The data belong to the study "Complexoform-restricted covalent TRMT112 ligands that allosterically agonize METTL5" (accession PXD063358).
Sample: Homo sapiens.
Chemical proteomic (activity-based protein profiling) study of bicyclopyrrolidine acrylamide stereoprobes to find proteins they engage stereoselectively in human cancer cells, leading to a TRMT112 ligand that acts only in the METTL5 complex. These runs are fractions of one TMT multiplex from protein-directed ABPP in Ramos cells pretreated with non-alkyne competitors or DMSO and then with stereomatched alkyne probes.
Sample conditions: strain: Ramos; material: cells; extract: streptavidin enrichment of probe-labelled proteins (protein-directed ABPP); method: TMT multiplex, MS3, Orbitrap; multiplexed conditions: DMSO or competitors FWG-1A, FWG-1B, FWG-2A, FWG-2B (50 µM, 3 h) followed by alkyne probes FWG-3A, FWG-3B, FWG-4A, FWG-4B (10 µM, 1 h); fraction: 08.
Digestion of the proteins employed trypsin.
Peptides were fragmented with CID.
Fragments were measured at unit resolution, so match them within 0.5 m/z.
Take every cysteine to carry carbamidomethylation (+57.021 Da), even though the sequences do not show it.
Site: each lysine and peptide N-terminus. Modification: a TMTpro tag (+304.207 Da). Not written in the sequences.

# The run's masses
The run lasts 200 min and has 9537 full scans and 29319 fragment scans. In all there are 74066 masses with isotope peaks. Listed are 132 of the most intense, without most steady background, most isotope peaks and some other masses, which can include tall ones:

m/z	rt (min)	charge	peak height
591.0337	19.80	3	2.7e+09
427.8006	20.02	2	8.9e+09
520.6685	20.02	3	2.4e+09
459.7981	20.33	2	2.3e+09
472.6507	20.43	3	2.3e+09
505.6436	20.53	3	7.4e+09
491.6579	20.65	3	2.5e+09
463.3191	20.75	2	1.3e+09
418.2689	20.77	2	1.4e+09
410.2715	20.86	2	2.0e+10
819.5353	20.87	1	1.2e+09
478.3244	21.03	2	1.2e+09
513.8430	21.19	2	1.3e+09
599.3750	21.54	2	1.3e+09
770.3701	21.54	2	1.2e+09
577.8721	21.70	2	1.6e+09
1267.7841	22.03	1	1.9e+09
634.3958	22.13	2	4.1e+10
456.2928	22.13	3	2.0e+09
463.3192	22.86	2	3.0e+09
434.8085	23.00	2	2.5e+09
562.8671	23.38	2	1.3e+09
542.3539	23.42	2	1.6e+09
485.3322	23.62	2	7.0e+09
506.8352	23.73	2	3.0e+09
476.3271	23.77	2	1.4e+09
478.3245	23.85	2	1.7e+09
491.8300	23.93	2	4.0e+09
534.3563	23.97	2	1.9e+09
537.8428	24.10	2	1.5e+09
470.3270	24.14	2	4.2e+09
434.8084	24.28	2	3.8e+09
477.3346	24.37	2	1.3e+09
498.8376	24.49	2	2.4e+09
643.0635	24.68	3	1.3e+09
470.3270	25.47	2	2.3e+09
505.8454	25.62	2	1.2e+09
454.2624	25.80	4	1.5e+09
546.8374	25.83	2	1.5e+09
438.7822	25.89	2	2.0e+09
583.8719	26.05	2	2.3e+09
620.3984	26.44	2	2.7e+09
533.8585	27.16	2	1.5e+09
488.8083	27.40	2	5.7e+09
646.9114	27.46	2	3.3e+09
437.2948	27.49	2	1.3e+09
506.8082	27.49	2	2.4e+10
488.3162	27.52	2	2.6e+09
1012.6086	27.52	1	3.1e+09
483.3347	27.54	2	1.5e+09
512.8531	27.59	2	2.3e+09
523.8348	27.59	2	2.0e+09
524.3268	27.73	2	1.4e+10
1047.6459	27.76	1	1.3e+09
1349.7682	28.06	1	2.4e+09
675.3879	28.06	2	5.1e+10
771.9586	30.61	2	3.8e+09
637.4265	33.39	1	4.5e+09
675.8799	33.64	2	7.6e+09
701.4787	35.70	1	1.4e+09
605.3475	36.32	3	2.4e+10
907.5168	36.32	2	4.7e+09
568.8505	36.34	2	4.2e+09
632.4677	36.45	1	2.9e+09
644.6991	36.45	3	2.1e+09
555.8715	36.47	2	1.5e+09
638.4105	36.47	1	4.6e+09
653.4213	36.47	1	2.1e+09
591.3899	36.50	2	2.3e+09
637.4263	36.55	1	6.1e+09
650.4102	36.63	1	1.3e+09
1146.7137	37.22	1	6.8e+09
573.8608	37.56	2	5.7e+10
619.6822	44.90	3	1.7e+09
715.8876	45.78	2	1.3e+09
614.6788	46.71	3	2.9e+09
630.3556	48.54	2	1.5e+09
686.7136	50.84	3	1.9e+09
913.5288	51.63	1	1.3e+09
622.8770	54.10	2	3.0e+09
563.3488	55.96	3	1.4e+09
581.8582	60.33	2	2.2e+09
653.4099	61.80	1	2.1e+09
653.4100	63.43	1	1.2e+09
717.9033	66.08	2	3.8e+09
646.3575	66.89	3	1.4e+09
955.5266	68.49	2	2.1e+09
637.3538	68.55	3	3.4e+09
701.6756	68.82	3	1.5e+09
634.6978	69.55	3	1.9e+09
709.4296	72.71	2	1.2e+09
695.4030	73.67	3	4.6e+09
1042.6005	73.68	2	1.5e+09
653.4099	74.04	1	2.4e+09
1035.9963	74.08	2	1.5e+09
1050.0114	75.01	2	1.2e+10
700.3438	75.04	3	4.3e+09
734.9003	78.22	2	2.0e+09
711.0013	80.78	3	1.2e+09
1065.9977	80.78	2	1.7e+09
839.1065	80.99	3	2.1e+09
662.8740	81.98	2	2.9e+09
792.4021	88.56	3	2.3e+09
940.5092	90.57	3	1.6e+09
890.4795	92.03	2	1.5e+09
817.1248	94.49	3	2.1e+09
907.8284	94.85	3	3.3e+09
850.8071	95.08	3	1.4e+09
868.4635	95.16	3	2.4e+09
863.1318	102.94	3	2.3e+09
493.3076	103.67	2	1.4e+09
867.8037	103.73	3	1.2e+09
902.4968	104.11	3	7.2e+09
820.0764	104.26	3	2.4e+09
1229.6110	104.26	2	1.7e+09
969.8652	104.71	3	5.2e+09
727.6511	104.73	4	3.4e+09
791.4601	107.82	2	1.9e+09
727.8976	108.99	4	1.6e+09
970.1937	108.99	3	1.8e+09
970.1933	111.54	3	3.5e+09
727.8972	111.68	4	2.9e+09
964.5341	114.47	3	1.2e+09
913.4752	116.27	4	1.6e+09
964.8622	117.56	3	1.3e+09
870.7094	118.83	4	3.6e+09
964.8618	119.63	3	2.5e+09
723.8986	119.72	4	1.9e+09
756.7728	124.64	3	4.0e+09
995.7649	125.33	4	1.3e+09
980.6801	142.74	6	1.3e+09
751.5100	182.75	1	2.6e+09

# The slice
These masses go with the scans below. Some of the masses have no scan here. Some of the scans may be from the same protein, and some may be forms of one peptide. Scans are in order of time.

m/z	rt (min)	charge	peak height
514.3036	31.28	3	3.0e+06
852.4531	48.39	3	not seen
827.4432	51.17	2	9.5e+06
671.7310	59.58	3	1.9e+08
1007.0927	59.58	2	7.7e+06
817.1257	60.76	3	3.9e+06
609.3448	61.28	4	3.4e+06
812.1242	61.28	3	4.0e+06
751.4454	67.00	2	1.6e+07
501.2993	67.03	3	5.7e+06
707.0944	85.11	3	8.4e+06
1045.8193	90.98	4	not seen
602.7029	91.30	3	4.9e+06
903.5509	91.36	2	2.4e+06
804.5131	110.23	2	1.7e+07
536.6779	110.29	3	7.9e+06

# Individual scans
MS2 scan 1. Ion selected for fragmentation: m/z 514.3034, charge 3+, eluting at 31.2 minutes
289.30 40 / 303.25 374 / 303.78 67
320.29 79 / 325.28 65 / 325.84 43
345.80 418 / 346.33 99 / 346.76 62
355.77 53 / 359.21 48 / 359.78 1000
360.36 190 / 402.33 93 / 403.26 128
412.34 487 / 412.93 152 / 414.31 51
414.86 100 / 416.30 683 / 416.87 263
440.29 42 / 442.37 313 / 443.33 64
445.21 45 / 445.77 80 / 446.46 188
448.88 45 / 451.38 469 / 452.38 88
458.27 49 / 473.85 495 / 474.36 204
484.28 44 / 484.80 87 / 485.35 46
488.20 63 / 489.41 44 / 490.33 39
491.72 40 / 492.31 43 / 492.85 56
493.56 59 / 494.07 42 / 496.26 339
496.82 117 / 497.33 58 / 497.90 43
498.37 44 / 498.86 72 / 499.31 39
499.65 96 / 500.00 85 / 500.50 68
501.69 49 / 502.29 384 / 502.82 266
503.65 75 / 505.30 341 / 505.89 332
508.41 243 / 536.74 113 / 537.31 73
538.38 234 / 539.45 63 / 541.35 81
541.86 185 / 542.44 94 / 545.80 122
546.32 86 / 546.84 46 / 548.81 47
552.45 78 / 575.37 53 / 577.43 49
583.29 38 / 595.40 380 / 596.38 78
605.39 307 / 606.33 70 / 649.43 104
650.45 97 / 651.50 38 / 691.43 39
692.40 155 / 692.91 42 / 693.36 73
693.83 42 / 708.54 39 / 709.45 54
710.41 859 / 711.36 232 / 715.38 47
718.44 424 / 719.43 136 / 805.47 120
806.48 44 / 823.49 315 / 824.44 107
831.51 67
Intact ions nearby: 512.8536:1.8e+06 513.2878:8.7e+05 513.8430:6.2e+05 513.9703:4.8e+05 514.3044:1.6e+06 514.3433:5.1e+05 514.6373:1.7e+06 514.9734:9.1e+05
Marked peaks:
451.38  y1
538.38  y2
595.40  y3
710.41  y4
355.77  y4++
823.49  y5
412.34  y5++
442.37  b1
605.39  b2
303.25  b2++
718.44  b3
359.78  b3++
831.51  b4
416.30  b4++
473.85  b5++
502.29  b6++
545.80  b7++
414.31  a1
508.41  p-H2O+++
443.33  b1 iso1
452.38  y1 iso1
539.45  y2 iso1
596.38  y3 iso1
606.33  b2 iso1
711.36  y4 iso1
719.43  b3 iso1
824.44  y5 iso1
Peptide: HYILN[+0.9840]GSK
How sure: near certain

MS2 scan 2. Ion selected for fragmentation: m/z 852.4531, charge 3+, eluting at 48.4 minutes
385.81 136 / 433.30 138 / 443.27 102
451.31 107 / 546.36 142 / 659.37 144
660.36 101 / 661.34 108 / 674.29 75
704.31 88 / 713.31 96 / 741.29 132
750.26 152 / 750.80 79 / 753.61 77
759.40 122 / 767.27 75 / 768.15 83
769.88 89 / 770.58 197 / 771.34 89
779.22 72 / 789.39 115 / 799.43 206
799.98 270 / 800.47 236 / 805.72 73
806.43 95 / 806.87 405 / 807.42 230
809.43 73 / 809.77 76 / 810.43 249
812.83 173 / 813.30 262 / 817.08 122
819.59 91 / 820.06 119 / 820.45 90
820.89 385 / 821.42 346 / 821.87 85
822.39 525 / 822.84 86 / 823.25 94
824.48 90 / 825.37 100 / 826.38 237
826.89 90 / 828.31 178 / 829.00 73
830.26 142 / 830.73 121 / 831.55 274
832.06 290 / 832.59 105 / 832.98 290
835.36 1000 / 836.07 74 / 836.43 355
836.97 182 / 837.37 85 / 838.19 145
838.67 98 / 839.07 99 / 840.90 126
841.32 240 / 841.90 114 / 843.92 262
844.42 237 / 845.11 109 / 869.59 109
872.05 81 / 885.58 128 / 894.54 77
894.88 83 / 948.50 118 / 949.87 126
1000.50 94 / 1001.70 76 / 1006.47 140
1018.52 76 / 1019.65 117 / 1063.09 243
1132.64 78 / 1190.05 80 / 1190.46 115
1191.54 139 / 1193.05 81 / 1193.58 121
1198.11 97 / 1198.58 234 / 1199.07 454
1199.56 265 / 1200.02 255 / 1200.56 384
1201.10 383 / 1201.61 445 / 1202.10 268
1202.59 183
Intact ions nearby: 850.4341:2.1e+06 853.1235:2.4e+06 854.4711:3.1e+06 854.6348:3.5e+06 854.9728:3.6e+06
Marked peaks:
770.58  y3
885.58  y4
1000.50  y5
433.30  b1
546.36  b2
659.37  b3
819.59  b4
1018.52  b7
836.07  b13++
1001.70  y5 iso1
Peptide: QLLCGAAIGTHEDDKYR
How sure: very likely

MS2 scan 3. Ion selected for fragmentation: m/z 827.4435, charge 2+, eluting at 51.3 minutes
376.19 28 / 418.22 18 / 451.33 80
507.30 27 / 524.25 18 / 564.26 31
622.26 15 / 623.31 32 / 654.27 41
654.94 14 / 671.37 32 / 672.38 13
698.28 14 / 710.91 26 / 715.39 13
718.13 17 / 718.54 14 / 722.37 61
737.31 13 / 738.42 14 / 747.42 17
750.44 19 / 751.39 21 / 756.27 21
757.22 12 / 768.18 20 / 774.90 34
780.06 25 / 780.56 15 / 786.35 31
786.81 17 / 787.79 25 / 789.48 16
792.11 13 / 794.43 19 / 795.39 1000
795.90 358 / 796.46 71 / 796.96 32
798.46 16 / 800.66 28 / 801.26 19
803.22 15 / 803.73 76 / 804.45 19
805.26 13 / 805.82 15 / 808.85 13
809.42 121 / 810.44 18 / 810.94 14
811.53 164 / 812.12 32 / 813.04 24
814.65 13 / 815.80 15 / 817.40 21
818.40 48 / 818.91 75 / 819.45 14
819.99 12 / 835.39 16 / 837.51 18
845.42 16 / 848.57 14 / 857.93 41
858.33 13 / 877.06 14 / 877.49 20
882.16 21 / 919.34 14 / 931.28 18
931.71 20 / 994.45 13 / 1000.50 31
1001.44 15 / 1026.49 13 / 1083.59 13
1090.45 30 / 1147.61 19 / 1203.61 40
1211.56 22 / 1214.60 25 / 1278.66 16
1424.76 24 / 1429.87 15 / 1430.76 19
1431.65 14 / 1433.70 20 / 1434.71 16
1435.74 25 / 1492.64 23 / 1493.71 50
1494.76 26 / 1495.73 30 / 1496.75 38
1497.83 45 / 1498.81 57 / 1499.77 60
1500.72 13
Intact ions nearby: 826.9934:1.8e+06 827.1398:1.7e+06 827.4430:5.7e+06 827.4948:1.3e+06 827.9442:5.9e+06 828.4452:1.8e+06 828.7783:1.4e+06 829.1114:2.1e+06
Marked peaks:
451.33  y1
564.26  y2
1000.50  y6
376.19  b1
507.30  b2
654.27  b3
817.40  b4
1090.45  b7
1203.61  b8
818.40  p-H2O++
1001.44  y6 iso1
Peptide: AMM[+15.9949]YSGELK
How sure: very likely

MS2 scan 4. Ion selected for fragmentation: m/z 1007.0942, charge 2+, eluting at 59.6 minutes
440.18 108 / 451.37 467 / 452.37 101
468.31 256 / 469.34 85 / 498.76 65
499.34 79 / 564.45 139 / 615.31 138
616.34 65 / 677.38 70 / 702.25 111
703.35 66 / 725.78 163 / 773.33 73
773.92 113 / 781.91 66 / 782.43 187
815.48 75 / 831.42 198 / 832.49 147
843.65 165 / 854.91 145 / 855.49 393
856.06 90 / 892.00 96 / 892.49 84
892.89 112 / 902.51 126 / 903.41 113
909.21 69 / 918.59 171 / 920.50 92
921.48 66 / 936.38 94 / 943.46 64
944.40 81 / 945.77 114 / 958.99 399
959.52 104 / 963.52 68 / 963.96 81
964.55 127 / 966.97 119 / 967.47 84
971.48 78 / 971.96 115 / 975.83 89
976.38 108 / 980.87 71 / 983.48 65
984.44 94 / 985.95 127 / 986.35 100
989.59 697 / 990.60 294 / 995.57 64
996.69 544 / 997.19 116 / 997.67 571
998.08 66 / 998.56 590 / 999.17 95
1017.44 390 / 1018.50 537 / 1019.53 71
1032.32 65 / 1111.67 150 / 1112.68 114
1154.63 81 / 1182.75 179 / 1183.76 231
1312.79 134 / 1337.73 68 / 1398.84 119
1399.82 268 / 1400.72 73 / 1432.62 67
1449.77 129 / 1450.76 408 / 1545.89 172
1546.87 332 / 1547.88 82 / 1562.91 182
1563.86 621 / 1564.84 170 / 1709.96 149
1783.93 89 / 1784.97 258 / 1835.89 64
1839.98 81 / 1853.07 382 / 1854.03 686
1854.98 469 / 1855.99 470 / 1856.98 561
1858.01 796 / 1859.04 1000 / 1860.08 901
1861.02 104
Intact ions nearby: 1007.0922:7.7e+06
Marked peaks:
451.37  y1
564.45  y2
996.69  y3
1111.67  y4
1182.75  y5
1398.84  y7
1545.89  y8
468.31  b1
615.31  b2
702.25  b3
831.42  b4
902.51  b5
1017.44  b6
1449.77  b7
1562.91  b8
781.91  b8++
1432.62  b7-NH3
440.18  a1
998.56  p-H2O++
452.37  y1 iso1
469.34  b1 iso1
616.34  b2 iso1
703.35  b3 iso1
1112.68  y4 iso1
Peptide: YFSEADKIK
How sure: near certain

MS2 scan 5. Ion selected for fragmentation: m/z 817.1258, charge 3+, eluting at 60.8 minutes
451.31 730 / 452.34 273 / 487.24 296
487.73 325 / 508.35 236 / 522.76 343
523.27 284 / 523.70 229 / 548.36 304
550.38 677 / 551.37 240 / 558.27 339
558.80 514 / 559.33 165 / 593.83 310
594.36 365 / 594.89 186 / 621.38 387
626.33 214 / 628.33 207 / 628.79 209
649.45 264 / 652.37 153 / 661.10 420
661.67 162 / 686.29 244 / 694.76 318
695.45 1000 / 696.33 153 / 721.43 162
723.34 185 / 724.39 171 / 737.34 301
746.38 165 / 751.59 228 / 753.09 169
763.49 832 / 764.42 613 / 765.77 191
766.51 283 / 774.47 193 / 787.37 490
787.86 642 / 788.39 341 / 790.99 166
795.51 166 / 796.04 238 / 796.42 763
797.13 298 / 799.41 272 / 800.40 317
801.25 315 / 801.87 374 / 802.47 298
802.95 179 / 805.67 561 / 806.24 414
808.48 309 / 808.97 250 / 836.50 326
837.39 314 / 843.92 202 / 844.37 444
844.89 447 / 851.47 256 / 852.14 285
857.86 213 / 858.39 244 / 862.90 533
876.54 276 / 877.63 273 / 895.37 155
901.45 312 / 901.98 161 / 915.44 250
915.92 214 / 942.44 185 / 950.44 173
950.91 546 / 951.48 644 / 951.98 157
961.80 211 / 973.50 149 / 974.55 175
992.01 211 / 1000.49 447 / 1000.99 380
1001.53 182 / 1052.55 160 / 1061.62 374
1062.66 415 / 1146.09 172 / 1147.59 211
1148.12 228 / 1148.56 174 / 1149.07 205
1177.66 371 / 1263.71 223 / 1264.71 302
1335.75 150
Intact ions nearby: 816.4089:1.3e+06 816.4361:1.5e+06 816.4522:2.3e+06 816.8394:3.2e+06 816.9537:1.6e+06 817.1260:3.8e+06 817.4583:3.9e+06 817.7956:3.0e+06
Marked peaks:
451.31  y1
550.38  y2
649.45  y3
763.49  y4
876.54  y5
1061.62  y7
1263.71  y9
626.33  b3
836.50  b5
973.50  b6
487.24  b6++
522.76  b7++
558.27  b8++
593.83  b9++
694.76  b11++
787.86  b13++
844.37  b14++
901.45  b15++
950.91  b16++
1000.49  b17++
723.34  b4 or b12++
452.34  y1 iso1
551.37  y2 iso1
Peptide: GYTPLHAAASN[+0.9840]GQINVVK
How sure: very likely

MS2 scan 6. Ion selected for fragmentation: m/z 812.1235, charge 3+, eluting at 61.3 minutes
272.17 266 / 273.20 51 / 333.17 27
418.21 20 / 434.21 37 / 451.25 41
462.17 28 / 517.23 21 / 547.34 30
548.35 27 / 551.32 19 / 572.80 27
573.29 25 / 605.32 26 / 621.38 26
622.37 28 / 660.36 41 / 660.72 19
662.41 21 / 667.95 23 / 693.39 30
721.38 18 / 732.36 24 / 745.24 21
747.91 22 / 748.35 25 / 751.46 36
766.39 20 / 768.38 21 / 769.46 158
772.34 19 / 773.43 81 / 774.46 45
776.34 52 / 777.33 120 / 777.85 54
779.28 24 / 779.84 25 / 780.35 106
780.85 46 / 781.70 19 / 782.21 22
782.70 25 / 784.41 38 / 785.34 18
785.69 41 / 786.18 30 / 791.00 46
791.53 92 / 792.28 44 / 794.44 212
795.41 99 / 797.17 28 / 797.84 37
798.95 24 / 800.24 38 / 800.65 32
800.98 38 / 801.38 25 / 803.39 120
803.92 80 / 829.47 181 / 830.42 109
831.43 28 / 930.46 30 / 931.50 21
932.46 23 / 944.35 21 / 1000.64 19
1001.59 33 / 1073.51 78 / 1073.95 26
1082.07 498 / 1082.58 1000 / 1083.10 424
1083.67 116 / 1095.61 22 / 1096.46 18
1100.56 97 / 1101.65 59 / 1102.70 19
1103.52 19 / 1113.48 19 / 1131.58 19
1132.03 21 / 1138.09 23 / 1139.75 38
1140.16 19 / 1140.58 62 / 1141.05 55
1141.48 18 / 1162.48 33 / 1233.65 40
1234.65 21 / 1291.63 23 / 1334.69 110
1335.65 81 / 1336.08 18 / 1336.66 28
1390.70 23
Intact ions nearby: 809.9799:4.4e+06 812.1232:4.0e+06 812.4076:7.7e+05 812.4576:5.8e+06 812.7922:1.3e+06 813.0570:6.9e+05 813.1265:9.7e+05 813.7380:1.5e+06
Marked peaks:
272.17  y2
1100.56  y7
803.39  y12++
434.21  b1
547.34  b2
660.36  b3
773.43  b4
1233.65  b9
1334.69  b10
1082.07  b15++
774.46  b4 iso1
1101.65  y7 iso1
1234.65  b9 iso1
1335.65  b10 iso1
Peptide: EILLGCTAATPPSKDPR
How sure: near certain

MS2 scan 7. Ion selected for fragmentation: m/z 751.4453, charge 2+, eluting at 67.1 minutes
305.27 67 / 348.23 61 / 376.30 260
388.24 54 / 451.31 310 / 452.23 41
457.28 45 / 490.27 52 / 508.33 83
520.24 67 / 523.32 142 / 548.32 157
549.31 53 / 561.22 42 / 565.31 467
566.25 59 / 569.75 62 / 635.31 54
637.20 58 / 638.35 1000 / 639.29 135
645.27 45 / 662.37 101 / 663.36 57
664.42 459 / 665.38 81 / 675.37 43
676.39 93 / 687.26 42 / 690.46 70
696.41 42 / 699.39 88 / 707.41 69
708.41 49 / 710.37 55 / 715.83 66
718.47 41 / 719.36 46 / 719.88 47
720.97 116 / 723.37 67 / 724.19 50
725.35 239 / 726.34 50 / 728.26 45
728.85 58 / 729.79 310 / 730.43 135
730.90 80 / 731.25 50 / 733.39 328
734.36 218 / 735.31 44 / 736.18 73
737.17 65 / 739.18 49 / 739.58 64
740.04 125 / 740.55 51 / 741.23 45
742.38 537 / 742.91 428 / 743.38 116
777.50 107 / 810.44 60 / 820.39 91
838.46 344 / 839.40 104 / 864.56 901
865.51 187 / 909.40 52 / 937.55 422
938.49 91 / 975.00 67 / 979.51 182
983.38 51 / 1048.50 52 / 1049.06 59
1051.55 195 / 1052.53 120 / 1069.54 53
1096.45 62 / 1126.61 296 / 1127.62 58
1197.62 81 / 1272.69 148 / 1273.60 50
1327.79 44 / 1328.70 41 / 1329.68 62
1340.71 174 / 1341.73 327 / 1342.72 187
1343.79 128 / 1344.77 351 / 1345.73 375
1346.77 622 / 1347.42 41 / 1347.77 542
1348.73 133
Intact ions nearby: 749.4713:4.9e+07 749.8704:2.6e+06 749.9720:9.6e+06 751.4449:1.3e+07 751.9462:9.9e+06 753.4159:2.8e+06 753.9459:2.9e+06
Marked peaks:
451.31  y1
565.31  y2
664.42  y3
777.50  y4
864.56  y5
979.51  y6
490.27  y6++
1126.61  y7
376.30  b1
523.32  b2
638.35  b3
725.35  b4
838.46  b5
937.55  b6
1051.55  b7
548.32  y2-NH3
707.41  b4-H2O
820.39  b5-H2O
348.23  a1
810.44  a5
742.38  p-H2O++
452.23  y1 iso1
549.31  y2-NH3 iso1
566.25  y2 iso1
639.29  b3 iso1
665.38  y3 iso1
726.34  b4 iso1
839.40  b5 iso1
865.51  y5 iso1
938.49  b6 iso1
1052.53  b7 iso1
1127.62  y7 iso1
Peptide: AFDSIVNK
How sure: near certain

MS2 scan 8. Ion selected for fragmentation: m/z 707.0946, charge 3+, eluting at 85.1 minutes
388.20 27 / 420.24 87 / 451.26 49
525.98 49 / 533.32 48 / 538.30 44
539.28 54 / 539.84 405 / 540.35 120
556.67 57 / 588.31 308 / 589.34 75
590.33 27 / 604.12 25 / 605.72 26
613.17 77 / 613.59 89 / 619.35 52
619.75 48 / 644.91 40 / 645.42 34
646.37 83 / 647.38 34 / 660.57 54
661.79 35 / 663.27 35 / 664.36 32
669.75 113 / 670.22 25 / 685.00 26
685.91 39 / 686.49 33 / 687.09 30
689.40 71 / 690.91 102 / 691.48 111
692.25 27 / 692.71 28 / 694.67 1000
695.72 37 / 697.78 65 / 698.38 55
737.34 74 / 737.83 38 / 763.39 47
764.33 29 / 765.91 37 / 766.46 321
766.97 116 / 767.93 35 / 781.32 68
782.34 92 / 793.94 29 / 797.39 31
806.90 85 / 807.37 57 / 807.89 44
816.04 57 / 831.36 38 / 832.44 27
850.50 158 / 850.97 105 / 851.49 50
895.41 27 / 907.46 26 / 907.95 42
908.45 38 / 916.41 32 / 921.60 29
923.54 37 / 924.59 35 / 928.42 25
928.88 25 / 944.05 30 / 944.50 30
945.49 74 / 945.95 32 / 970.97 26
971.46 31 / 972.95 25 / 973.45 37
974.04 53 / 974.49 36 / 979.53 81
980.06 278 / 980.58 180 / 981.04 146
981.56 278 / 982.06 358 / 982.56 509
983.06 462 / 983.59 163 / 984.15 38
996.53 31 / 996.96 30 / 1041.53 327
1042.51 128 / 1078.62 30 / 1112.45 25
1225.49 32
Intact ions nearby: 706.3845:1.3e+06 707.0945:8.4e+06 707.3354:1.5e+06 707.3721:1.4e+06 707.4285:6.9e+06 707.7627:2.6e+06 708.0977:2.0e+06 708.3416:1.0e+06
Marked peaks:
588.31  y5
831.36  y7
944.50  y8
1041.53  y9
850.50  y12++
420.24  b1
533.32  b2
646.37  b3
1078.62  b4
539.84  b4++
766.46  b8++
806.90  b9-H2O++
589.34  y5 iso1
647.38  b3 iso1
1042.51  y9 iso1
Peptide: DLLKPIQDVNSLR
How sure: near certain

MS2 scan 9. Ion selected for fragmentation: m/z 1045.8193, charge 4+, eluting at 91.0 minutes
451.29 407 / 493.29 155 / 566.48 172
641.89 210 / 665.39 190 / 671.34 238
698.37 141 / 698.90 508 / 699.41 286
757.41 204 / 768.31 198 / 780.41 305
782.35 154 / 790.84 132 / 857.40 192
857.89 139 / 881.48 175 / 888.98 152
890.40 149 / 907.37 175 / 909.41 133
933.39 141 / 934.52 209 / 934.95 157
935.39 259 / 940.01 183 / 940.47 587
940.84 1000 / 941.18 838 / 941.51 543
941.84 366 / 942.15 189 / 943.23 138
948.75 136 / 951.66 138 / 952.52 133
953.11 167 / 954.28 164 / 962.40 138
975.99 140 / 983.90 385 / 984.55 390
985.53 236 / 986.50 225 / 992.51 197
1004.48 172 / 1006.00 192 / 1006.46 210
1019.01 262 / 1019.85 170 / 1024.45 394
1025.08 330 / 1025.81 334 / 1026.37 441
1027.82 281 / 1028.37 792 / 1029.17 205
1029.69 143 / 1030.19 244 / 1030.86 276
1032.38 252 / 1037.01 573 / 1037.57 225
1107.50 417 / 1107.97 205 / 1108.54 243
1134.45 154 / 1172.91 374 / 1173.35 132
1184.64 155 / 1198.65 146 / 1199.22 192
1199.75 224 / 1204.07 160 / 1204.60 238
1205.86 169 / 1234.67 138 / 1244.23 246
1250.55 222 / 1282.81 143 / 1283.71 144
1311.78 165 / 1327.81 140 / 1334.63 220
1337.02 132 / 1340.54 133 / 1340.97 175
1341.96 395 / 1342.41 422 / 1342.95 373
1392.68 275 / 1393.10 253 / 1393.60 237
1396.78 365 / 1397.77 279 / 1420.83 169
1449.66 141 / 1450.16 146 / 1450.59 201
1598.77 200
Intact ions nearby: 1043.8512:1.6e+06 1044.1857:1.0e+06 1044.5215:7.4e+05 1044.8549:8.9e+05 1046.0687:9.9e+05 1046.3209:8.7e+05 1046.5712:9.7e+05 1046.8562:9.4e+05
Marked peaks:
451.29  y1
566.48  y2
665.39  y3
780.41  y4
909.41  y5
1341.96  y6
1107.50  y14++
1392.68  y20++
1449.66  y21++
493.29  b3++
1282.81  b6
641.89  b6++
1396.78  b7
698.90  b7++
934.52  b12++
984.55  b13++
1184.64  b16++
1172.91  b24+++
1283.71  b6 iso1
1397.77  b7 iso1
Peptide: KTFPTVNPSTGEVICQVAEGDKEDVDK
How sure: near certain

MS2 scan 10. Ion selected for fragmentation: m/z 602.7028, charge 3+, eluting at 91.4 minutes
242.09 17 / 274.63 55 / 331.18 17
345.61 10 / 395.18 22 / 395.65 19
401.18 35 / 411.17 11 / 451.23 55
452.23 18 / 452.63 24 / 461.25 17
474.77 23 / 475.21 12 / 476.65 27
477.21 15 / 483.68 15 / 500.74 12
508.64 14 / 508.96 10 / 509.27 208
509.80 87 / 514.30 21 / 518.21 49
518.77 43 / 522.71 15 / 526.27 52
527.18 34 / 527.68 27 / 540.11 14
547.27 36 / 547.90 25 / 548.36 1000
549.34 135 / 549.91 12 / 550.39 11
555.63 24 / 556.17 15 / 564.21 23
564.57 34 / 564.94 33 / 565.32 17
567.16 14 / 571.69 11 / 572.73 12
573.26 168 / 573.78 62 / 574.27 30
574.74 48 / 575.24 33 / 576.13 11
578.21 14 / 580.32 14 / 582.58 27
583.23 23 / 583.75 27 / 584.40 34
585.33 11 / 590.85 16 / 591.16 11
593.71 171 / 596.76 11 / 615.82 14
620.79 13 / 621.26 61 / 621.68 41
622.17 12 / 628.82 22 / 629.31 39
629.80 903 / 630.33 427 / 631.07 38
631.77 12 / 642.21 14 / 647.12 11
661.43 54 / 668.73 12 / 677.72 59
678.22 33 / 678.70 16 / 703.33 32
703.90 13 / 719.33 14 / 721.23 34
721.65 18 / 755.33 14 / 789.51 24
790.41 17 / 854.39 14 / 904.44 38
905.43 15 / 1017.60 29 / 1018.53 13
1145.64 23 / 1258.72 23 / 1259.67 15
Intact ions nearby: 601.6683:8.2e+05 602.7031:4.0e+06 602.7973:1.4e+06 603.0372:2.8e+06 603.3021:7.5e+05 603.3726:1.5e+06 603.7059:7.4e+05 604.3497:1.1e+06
Marked peaks:
451.23  y1
548.36  y2
661.43  y3
789.51  y4
904.44  b6
1017.60  b7
1145.64  b8
573.26  b8++
1258.72  b9
629.80  b9++
593.71  y8-NH3++
509.27  b7++ or y6++
452.23  y1 iso1
549.34  y2 iso1
905.43  b6 iso1
1018.53  b7 iso1
1259.67  b9 iso1
Peptide: LSVDANLQIPK
How sure: near certain

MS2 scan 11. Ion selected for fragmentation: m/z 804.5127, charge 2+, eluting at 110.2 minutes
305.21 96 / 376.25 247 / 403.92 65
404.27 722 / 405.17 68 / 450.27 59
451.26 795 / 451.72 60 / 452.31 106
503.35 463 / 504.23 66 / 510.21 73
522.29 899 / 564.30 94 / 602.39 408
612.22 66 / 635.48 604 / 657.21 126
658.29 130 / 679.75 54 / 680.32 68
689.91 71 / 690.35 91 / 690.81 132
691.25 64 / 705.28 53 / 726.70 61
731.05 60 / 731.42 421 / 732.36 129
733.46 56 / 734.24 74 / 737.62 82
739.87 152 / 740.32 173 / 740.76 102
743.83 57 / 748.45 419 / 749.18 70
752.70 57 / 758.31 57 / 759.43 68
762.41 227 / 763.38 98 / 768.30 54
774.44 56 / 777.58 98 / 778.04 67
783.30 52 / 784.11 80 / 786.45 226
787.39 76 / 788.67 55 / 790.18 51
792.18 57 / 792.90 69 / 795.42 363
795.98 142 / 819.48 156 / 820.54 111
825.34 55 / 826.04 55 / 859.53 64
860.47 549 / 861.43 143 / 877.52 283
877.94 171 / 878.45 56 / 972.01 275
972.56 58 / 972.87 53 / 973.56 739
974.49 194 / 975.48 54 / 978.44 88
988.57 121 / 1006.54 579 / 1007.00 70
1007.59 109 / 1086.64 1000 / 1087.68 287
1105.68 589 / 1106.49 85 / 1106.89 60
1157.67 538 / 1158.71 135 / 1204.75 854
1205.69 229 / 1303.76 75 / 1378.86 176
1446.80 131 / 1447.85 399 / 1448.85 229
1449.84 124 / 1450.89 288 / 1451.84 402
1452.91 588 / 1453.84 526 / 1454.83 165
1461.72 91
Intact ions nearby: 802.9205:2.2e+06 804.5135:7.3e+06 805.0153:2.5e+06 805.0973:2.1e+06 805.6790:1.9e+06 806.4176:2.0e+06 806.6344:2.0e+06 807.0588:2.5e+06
Marked peaks:
451.26  y1
522.29  y2
635.48  y3
748.45  y4
877.52  y5
1006.54  y6
1105.68  y7
1204.75  y8
404.27  b1
503.35  b2
602.39  b3
731.42  b4
860.47  b5
973.56  b6
1086.64  b7
1157.67  b8
859.53  y5-H2O
988.57  y6-H2O
376.25  a1
795.42  p-H2O++
405.17  b1 iso1
732.36  b4 iso1
861.43  b5 iso1
974.49  b6 iso1
1106.49  y7 iso1
1158.71  b8 iso1
1205.69  y8 iso1
Peptide: VVVEELLAK
How sure: near certain

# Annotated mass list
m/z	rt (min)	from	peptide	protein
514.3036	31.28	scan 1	HYILN[+0.9840]GSK	ACAD9 (or a close relative)
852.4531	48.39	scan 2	QLLCGAAIGTHEDDKYR	IMPDH2
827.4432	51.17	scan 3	AMM[+15.9949]YSGELK	IMPDH2
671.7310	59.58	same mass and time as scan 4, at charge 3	YFSEADKIK	IMPDH2
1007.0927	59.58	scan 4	YFSEADKIK	IMPDH2
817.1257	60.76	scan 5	GYTPLHAAASN[+0.9840]GQINVVK	ANKRD44
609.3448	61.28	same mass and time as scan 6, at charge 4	EILLGCTAATPPSKDPR	KDM3A
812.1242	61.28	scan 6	EILLGCTAATPPSKDPR	KDM3A
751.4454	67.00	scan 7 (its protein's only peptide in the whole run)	AFDSIVNK	DOCK8 (rests on one peptide)
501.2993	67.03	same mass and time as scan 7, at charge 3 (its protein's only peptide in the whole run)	AFDSIVNK	DOCK8 (rests on one peptide)
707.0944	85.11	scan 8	DLLKPIQDVNSLR	KDM3A
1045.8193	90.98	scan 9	KTFPTVNPSTGEVICQVAEGDKEDVDK	ALDH2
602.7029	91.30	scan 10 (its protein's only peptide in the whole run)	LSVDANLQIPK	PCF11 (rests on one peptide)
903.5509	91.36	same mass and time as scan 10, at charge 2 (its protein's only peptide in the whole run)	LSVDANLQIPK	PCF11 (rests on one peptide)
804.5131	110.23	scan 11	VVVEELLAK	ANKRD44
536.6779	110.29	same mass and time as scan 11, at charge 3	VVVEELLAK	ANKRD44

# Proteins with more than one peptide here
- Scans 2, 3 and 4: 3 peptides of Inosine-5'-monophosphate dehydrogenase 2 (IMPDH2, P12268). These scans cover residues 243-259, 430-438 and 481-489 of its 514 residues.
- Scans 5 and 11: 2 peptides of Serine/threonine-protein phosphatase 6 regulatory ankyrin repeat subunit B (ANKRD44, Q8N8A2). These scans cover residues 206-223 and 956-964 of its 993 residues.
- Scans 6 and 8: 2 peptides of Lysine-specific demethylase 3A (KDM3A, Q9Y4C1). These scans cover residues 145-157 and 299-315 of its 1321 residues.